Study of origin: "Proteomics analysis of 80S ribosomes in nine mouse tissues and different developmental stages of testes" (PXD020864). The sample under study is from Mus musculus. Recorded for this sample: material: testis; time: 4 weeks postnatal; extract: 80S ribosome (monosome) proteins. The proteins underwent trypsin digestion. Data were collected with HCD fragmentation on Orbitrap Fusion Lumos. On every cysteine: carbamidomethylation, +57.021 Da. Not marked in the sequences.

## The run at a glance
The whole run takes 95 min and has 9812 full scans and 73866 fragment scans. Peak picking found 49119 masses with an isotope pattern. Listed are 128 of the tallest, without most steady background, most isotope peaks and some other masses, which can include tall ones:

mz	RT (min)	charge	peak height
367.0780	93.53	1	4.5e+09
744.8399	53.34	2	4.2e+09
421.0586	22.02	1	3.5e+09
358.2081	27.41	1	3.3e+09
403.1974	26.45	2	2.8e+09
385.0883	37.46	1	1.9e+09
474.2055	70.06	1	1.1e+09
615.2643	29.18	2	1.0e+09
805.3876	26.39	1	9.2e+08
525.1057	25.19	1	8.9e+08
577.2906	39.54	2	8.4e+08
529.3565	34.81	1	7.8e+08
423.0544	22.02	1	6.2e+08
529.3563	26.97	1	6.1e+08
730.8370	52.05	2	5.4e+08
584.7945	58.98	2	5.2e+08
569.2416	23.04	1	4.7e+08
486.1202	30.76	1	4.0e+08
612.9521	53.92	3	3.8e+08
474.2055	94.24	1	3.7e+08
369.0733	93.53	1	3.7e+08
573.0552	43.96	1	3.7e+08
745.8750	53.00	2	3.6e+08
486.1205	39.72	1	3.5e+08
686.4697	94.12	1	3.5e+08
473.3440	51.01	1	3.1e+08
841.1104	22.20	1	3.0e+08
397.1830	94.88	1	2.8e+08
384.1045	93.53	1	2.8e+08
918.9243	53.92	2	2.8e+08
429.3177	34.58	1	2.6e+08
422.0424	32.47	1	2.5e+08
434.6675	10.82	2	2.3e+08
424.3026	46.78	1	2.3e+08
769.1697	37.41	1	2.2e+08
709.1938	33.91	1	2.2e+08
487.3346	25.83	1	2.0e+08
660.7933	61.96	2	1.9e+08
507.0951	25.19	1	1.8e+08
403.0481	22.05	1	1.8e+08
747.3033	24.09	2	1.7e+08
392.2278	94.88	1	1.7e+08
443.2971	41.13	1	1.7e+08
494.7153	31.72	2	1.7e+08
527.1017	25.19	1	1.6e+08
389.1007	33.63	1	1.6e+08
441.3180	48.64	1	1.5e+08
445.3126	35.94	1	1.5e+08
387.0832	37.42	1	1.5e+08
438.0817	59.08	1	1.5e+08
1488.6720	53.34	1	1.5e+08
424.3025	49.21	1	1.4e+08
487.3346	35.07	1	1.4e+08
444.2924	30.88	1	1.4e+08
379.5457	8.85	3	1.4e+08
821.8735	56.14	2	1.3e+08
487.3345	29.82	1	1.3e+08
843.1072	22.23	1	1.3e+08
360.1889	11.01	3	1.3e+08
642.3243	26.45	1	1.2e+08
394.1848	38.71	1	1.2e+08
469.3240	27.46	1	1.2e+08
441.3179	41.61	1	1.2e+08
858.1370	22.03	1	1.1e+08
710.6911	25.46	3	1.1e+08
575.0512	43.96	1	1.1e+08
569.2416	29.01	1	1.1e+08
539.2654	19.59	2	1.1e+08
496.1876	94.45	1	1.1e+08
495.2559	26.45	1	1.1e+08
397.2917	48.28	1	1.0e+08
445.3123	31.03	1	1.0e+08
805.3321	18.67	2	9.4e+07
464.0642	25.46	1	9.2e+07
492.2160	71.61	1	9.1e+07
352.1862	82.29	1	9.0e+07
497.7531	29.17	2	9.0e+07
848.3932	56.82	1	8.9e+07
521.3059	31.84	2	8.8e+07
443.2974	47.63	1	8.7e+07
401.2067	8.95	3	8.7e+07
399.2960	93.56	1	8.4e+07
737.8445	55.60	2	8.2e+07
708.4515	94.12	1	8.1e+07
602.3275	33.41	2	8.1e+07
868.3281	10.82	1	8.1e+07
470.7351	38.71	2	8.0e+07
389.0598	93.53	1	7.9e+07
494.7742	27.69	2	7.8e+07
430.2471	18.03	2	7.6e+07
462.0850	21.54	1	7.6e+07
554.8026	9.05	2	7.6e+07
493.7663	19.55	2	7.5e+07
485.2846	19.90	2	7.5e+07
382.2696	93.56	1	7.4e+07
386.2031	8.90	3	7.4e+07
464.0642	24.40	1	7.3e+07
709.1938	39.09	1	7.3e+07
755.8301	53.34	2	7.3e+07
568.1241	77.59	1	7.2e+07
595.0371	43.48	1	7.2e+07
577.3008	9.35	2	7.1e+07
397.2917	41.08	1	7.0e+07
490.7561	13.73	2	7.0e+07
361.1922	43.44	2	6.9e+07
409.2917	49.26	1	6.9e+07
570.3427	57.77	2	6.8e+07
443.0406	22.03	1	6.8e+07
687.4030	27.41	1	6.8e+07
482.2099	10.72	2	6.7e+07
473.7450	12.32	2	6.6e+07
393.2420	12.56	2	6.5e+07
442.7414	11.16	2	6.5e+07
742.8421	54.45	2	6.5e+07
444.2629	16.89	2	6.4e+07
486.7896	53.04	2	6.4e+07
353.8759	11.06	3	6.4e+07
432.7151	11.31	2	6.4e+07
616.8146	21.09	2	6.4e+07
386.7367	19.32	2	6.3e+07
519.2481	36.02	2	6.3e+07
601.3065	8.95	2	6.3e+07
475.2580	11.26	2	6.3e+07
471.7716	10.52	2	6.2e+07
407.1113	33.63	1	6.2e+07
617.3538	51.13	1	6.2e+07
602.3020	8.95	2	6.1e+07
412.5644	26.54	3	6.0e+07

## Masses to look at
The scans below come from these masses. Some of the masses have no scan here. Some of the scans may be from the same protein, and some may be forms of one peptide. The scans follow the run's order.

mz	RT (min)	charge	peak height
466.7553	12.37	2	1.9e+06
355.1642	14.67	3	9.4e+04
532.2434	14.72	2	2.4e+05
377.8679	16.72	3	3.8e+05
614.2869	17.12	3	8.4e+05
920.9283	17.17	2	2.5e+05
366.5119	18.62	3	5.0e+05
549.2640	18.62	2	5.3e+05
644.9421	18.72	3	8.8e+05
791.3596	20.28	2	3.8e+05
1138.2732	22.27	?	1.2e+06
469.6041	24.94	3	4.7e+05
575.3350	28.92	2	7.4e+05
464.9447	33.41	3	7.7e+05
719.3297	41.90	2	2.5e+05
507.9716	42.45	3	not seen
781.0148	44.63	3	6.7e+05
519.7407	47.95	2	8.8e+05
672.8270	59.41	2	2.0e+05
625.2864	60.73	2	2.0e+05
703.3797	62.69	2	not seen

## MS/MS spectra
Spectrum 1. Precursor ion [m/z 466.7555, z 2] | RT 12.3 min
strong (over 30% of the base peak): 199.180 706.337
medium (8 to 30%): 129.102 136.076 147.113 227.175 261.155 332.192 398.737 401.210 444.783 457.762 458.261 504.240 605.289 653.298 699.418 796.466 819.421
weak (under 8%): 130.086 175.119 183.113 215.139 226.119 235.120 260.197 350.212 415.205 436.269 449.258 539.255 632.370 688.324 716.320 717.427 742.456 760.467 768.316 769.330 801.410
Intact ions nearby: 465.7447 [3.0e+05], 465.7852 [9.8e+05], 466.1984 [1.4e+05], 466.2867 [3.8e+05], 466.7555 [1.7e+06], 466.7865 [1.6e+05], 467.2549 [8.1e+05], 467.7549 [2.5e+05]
Identified fragments:
m/z 147.113: y1
m/z 261.155: y2
m/z 332.192: y3
m/z 504.240: y5
m/z 605.289: y6
m/z 706.337: y7
m/z 819.421: y8
m/z 227.175: b2
m/z 129.102: y1-H2O
m/z 130.086: y1-NH3
m/z 688.324: y7-H2O
m/z 801.410: y8-H2O
m/z 401.210: y8-H2O++
m/z 199.180: a2
m/z 215.139: int. LT
Possible identities:
1. ILTTGDANK - 0.99

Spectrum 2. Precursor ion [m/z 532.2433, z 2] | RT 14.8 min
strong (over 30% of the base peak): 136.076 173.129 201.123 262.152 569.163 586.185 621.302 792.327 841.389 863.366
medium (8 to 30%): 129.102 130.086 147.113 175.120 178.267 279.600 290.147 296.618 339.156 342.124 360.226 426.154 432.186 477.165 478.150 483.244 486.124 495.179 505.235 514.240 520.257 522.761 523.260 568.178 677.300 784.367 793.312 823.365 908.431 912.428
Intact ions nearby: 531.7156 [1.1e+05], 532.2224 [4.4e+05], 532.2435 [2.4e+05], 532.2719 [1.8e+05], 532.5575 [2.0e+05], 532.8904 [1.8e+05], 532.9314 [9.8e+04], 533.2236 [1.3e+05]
Identified fragments:
m/z 175.120: y1
m/z 262.152: y2
m/z 514.240: y4
m/z 677.300: y5
m/z 339.156: y5++
m/z 792.327: y6
m/z 863.366: y7
m/z 432.186: y7++
m/z 201.123: b2
m/z 173.129: a2
m/z 136.076: imm Y
Possible identities:
1. SLADYHDSR - 0.99

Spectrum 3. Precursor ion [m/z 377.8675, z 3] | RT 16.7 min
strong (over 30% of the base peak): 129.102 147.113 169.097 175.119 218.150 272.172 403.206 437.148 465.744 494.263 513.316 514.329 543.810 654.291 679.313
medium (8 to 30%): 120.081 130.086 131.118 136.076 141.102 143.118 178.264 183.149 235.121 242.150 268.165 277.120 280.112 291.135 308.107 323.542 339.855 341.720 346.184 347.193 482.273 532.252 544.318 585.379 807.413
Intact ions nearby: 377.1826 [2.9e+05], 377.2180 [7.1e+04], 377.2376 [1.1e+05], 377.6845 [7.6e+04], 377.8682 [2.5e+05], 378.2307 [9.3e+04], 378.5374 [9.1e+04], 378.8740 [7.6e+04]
Identified fragments:
m/z 175.119: y1
m/z 346.184: y3
m/z 403.206: y4
m/z 532.252: y5
m/z 679.313: y6
m/z 807.413: y7
m/z 339.855: y9+++
m/z 120.081: imm F
Possible identities:
1. NPIKFEGGNR - 0.95

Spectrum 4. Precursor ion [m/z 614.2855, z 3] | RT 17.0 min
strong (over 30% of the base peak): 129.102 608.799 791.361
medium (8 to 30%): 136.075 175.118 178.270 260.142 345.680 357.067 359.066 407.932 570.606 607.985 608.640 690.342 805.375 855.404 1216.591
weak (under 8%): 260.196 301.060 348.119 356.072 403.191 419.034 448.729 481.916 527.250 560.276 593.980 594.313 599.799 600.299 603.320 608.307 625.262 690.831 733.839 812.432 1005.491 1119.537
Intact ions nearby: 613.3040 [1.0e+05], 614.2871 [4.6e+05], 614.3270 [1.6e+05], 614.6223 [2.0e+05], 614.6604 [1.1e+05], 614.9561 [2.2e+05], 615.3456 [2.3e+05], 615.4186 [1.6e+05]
Identified fragments:
m/z 175.118: y1
m/z 603.320: y5
m/z 690.342: y6
m/z 345.680: y6++
m/z 805.375: y7
m/z 403.191: y7++
m/z 1005.491: y9
m/z 1119.537: y11
m/z 560.276: y11++
m/z 1216.591: y12
m/z 608.799: y12++
m/z 733.839: y14++
m/z 791.361: y15++
m/z 855.404: y16++
m/z 570.606: y16+++
m/z 260.142: b2
m/z 625.262: b5
m/z 599.799: y12-H2O++
m/z 136.075: imm Y
m/z 600.299: y12-H2O++ isotope
Possible identities:
1. MKDSYPGGSIDSGNKER - 0.99

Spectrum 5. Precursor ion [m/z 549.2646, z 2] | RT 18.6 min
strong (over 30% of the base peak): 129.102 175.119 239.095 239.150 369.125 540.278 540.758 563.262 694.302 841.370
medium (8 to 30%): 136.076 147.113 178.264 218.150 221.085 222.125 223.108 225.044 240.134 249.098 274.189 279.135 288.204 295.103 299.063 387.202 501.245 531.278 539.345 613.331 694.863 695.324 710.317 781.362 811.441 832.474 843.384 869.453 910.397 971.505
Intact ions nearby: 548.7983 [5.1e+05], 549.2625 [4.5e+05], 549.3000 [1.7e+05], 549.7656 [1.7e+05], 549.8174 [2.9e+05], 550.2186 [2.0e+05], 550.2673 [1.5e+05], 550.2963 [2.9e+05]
Identified fragments:
m/z 175.119: y1
m/z 274.189: y2
m/z 563.262: y4
m/z 694.302: y5
m/z 841.370: y6
m/z 239.150: b2-H2O
m/z 240.134: b2-NH3
m/z 387.202: b3-NH3
m/z 540.758: p-NH3++
Possible identities:
1. QKFMCEVR - 0.99

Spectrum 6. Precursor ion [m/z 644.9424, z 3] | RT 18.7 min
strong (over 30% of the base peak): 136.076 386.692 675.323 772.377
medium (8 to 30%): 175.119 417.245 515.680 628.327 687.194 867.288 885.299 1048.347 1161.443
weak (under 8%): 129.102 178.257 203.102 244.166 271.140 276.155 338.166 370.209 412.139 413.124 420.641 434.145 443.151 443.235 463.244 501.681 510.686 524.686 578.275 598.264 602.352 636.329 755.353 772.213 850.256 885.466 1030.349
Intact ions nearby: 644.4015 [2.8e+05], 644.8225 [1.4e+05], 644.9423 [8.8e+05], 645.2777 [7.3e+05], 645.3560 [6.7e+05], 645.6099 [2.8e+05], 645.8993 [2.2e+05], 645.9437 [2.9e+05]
Identified fragments:
m/z 175.119: y1
m/z 463.244: y3
m/z 578.275: y4
m/z 675.323: y5
m/z 338.166: y5++
m/z 772.377: y6
m/z 386.692: y6++
m/z 885.466: y7
m/z 443.235: y7++
m/z 412.139: b3
m/z 687.194: b5
m/z 885.299: b7
m/z 443.151: b7++
m/z 1048.347: b8
m/z 524.686: b8++
m/z 1161.443: b9
m/z 755.353: y6-NH3
m/z 867.288: b7-H2O
m/z 434.145: b7-H2O++
m/z 1030.349: b8-H2O
m/z 515.680: b8-H2O++
m/z 413.124: int. HCD
m/z 598.264: int. PPDCK
m/z 136.076: imm Y
Possible identities:
1. NCHCDPTYLPPDCKR - 0.99

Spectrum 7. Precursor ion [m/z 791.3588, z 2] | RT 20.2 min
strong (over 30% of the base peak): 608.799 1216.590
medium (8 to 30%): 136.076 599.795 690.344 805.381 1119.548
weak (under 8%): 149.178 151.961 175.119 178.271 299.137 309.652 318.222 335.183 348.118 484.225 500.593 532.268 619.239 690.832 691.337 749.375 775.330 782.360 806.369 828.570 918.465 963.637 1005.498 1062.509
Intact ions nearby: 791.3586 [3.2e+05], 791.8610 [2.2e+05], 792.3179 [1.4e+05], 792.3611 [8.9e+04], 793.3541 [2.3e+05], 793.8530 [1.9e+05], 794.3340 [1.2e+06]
Relative to scan 4, the neutral mass is about 259.13 Da lighter. The peaks in common include scan 4's y1, y6, y7, y9, y11, y12 and y12++.
Identified fragments:
m/z 175.119: y1
m/z 690.344: y6
m/z 805.381: y7
m/z 918.465: y8
m/z 1005.498: y9
m/z 1062.509: y10
m/z 1119.548: y11
m/z 1216.590: y12
m/z 608.799: y12++
m/z 599.795: y12-H2O++
m/z 348.118: b3-H2O
m/z 782.360: p-H2O++
m/z 299.137: int. PGGS
m/z 136.076: imm Y
Possible identities:
1. DSYPGGSIDSGNKER - 0.99

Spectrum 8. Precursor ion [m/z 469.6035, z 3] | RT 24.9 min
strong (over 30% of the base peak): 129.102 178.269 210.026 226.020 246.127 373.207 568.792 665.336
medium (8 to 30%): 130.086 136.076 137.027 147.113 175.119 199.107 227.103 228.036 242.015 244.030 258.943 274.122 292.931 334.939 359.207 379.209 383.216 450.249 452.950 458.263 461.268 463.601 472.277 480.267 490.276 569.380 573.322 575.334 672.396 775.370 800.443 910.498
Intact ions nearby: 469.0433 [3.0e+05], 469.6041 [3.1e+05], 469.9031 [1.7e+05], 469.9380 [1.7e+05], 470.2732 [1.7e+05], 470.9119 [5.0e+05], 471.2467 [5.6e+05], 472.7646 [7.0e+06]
Identified fragments:
m/z 147.113: y1
m/z 373.207: y3
m/z 472.277: y4
m/z 573.322: y5
m/z 672.396: y6
m/z 800.443: y7
m/z 575.334: y10++
m/z 129.102: y1-H2O
m/z 130.086: y1-NH3
m/z 490.276: b4-H2O
m/z 359.207: b6-H2O++
m/z 463.601: p-H2O+++
Possible identities:
1. EKLHVQVTVPEK - 0.99

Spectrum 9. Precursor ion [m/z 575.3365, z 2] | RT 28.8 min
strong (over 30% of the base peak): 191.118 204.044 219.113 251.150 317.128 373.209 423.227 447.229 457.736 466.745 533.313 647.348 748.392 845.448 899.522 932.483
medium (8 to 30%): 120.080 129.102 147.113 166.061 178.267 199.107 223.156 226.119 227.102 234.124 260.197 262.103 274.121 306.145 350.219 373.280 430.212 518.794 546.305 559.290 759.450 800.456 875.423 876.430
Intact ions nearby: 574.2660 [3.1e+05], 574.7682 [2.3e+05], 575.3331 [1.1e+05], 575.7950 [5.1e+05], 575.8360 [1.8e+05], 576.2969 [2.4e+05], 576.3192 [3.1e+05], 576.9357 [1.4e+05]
Relative to scan 8, the neutral mass is about 257.13 Da lighter. Shared peaks include that scan's y1, y3 and y7.
Identified fragments:
m/z 147.113: y1
m/z 373.209: y3
m/z 800.456: y7
m/z 899.522: y8
m/z 518.794: y9++
m/z 251.150: b2
m/z 350.219: b3
m/z 129.102: y1-H2O
m/z 759.450: b7-H2O
m/z 223.156: a2
Possible identities:
1. LHVQVTVPEK - 0.99
Looks chimeric with: AFSPTTVNTGR (2+), giving b2 219.113, b3 306.145, y4 447.229, y6 647.348, y7 748.392, y8 845.448, y9 932.483

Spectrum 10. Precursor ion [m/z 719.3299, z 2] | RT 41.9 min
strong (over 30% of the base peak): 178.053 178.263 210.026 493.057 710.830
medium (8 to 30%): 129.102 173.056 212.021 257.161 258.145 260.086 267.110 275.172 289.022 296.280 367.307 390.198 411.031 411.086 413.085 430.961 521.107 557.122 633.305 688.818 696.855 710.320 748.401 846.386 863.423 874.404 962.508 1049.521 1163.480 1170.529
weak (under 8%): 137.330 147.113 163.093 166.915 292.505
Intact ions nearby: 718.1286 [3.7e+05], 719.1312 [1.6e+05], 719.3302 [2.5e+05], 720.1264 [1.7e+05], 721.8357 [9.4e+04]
Identified fragments:
m/z 147.113: y1
m/z 275.172: y2
m/z 390.198: y3
m/z 748.401: y6
m/z 863.423: y7
m/z 962.508: y8
m/z 1049.521: y9
m/z 633.305: y11++
m/z 173.056: b1
m/z 260.086: b2
m/z 1163.480: b10
m/z 129.102: y1-H2O
m/z 257.161: y2-H2O
m/z 258.145: y2-NH3
m/z 846.386: y7-NH3
m/z 710.320: p-H2O++
m/z 710.830: p-NH3++
Possible identities:
1. (+43.01)-ESESVDKVMDQK - 0.85

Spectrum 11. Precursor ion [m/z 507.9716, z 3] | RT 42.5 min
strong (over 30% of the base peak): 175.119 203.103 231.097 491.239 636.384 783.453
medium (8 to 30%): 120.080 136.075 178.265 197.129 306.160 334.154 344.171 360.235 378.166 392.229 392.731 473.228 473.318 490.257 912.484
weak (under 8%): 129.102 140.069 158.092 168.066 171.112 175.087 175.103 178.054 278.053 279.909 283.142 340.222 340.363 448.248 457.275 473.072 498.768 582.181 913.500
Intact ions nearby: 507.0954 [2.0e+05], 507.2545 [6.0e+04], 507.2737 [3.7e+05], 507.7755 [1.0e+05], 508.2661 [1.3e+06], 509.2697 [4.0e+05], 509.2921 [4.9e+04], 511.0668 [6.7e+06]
Identified fragments: no assignments
Possible identities: none found

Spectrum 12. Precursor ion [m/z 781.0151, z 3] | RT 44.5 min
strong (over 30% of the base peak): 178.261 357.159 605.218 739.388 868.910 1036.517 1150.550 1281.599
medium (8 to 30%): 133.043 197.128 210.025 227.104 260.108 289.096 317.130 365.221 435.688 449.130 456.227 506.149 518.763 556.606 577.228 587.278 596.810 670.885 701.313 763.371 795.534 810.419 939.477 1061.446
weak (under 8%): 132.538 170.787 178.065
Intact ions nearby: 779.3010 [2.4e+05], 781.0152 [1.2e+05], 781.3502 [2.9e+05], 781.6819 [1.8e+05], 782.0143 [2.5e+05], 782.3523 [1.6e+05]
Identified fragments:
m/z 739.388: y7
m/z 810.419: y8
m/z 939.477: y9
m/z 1036.517: y10
m/z 518.763: y10++
m/z 1150.550: y11
m/z 1281.599: y12
m/z 868.910: y16++
m/z 289.096: b2
m/z 449.130: b3
m/z 506.149: b4
m/z 605.218: b5
m/z 133.043: a1
m/z 197.128: int. VP
m/z 227.104: int. PE
m/z 260.108: int. VC
m/z 317.130: int. CGV
m/z 357.159: int. PVC
m/z 456.227: int. VPVC
m/z 701.313: int. PVCVMN
Possible identities:
1. CQCGVPVCVMNPEAPHSSGVR - 0.99

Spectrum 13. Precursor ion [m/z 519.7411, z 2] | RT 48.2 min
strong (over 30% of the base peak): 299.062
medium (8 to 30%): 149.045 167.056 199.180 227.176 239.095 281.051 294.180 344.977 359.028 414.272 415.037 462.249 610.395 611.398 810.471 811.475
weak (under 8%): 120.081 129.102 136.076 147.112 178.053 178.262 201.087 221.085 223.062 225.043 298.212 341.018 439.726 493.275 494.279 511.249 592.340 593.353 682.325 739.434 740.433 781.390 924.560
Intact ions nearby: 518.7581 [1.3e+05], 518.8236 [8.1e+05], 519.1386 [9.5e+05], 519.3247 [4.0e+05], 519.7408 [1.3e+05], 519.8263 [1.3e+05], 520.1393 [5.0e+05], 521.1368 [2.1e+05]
Identified fragments:
m/z 147.112: y1
m/z 294.180: y2
m/z 682.325: y5
m/z 781.390: y6
m/z 439.726: y7++
m/z 129.102: y1-H2O
m/z 120.081: imm F
Possible identities:
1. CPVCLDFK - 0.90
Looks chimeric with: LLAEPVPGIK (2+), giving b2 227.176, b3 298.212, y4 414.272, y6 610.395, y7 739.434, y8 810.471

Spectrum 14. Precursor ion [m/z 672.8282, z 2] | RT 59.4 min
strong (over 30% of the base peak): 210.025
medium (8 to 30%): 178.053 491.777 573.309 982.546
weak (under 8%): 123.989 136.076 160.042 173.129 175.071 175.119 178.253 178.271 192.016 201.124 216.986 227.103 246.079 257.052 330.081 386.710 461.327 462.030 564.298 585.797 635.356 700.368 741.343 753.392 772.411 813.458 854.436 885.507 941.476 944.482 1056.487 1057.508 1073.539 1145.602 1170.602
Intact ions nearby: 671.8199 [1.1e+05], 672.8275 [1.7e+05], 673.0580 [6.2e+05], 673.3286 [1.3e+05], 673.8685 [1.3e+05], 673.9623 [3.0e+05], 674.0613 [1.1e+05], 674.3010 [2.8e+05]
Identified fragments:
m/z 700.368: y5
m/z 813.458: y6
m/z 944.482: y7
m/z 1073.539: y8
m/z 1170.602: y9
m/z 585.797: y9++
m/z 175.071: b2
m/z 1056.487: y8-NH3
m/z 136.076: imm Y
Possible identities:
1. SSPEMLYQYVK - 0.90

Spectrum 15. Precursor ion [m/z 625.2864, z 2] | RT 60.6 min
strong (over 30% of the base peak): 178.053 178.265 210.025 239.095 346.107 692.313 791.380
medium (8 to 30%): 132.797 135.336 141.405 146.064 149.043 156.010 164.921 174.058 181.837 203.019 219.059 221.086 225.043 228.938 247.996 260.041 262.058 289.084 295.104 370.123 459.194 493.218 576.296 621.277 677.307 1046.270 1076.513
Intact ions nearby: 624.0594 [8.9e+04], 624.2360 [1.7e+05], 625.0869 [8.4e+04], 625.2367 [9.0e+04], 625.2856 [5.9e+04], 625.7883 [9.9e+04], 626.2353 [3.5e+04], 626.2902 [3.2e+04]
Identified fragments:
m/z 493.218: y4
m/z 621.277: y5
m/z 692.313: y6
m/z 791.380: y7
m/z 1076.513: y10
m/z 174.058: b1
m/z 289.084: b2
m/z 346.107: b3
m/z 459.194: b4
m/z 146.064: a1
Possible identities:
1. (+42.01)-MDGLVAQCSAR - 0.99

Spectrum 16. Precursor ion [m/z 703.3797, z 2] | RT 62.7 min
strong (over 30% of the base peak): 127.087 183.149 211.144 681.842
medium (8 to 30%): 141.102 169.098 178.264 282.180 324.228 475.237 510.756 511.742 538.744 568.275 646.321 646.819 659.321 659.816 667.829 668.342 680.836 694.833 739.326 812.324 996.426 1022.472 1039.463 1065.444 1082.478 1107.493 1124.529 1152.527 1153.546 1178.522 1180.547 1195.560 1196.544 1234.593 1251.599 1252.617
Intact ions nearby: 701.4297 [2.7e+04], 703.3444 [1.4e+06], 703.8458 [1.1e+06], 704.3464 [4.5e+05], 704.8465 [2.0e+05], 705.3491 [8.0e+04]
Identified fragments: no assignments
Possible identities: not identified

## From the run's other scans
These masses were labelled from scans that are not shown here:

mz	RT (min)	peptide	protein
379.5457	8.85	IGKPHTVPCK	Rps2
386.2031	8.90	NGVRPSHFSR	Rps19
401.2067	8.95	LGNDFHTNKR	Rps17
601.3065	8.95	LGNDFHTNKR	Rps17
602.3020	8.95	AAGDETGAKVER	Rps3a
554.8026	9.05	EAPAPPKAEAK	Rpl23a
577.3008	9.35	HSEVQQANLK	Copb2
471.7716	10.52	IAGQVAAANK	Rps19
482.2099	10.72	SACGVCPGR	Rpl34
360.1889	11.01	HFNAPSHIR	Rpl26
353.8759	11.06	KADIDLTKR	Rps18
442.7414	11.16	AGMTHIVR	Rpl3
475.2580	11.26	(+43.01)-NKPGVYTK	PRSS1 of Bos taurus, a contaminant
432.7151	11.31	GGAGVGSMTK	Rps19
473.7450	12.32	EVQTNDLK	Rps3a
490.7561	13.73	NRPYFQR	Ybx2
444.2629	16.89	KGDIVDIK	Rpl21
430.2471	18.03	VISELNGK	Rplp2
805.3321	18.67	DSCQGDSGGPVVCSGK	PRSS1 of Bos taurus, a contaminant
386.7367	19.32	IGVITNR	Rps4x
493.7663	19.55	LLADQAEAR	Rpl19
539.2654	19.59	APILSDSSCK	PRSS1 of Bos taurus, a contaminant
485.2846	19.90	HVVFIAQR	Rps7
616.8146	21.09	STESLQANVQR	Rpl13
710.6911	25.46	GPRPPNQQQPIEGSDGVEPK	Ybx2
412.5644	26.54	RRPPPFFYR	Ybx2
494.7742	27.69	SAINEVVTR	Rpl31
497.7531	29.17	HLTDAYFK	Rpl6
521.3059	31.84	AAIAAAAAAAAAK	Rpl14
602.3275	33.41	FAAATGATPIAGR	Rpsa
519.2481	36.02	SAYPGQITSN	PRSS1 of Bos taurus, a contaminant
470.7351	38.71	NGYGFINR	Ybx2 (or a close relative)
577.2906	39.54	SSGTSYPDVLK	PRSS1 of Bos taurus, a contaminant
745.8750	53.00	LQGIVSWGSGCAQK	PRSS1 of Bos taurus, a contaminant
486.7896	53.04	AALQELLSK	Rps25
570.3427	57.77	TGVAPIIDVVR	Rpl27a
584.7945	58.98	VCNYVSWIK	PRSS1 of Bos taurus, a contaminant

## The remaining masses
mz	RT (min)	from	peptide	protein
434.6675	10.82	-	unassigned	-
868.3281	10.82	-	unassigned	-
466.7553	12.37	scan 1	ILTTGDANK	Adam2
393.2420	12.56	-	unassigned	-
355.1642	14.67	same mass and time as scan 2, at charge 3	SLADYHDSR	Septin14
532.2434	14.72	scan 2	SLADYHDSR	Septin14
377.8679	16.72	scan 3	NPIKFEGGNR	Pdia4
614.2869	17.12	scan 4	MKDSYPGGSIDSGNKER	Adam2
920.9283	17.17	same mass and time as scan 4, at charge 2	MKDSYPGGSIDSGNKER	Adam2
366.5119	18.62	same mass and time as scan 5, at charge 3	QKFMCEVR	Dhx9
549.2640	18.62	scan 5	QKFMCEVR	Dhx9
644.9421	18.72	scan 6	NCHCDPTYLPPDCKR	Adam2
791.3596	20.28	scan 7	DSYPGGSIDSGNKER	Adam2
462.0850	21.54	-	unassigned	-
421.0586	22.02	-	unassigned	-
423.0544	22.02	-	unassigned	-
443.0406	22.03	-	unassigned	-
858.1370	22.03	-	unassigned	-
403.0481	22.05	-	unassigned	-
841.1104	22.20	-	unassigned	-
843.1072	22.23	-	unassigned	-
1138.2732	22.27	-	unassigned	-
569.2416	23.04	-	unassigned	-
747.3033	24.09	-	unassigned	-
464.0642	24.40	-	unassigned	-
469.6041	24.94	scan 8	EKLHVQVTVPEK	Adam2
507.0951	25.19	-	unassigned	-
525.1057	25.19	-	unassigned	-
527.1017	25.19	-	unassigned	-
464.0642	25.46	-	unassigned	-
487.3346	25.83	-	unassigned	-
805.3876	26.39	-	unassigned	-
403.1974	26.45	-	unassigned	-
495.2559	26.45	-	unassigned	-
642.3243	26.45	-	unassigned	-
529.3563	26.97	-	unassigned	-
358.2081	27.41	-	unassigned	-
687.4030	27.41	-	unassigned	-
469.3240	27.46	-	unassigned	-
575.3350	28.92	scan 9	LHVQVTVPEK	Adam2
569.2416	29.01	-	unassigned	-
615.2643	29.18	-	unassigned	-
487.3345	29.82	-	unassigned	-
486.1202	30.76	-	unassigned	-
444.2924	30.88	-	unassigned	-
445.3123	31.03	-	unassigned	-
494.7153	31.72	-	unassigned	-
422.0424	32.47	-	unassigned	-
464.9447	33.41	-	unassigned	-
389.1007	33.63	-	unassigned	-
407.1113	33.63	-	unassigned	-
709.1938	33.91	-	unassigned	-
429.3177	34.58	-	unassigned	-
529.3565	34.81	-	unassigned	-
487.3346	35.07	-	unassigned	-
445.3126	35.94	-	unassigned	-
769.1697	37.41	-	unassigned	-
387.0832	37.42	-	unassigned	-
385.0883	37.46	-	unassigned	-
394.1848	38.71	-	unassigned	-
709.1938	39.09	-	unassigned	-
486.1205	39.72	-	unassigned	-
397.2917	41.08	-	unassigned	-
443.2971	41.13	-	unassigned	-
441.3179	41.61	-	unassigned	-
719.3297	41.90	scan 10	(+43.01)-ESESVDKVMDQK	Hnrnpd
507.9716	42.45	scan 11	unassigned	-
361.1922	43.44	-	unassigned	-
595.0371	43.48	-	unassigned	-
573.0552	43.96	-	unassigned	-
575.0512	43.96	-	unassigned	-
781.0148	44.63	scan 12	CQCGVPVCVMNPEAPHSSGVR	Adam2
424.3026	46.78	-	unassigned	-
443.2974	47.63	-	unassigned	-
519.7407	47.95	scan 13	CPVCLDFK	Lypd10
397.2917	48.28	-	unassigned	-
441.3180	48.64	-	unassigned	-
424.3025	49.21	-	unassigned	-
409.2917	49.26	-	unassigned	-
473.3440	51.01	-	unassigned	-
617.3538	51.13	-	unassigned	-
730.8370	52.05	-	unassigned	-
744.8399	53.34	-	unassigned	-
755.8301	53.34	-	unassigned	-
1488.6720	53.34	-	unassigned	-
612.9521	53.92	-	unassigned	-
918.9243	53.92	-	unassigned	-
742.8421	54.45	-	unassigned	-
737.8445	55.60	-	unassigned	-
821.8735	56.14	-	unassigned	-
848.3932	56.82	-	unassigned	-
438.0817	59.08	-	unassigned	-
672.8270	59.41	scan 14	SSPEMLYQYVK	Rpap3
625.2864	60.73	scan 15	(+42.01)-MDGLVAQCSAR	Rars1
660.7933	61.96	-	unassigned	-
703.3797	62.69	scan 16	unassigned	-
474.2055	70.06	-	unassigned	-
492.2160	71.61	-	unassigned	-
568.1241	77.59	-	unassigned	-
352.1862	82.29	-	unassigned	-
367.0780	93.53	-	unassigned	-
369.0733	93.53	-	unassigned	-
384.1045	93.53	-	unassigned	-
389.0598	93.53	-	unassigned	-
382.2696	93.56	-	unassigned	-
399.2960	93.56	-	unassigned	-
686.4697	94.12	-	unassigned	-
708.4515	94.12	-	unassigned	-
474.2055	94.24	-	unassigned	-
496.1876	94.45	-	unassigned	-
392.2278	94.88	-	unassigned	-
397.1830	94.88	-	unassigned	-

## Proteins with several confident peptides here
- Scans 1, 4, 6, 7, 8, 9 and 12: 7 peptides of Disintegrin and metalloproteinase domain-containing protein 2 (Adam2, Q60718). These scans cover residues 27-38, 243-251, 335-355 and 635-666 of its 735 residues.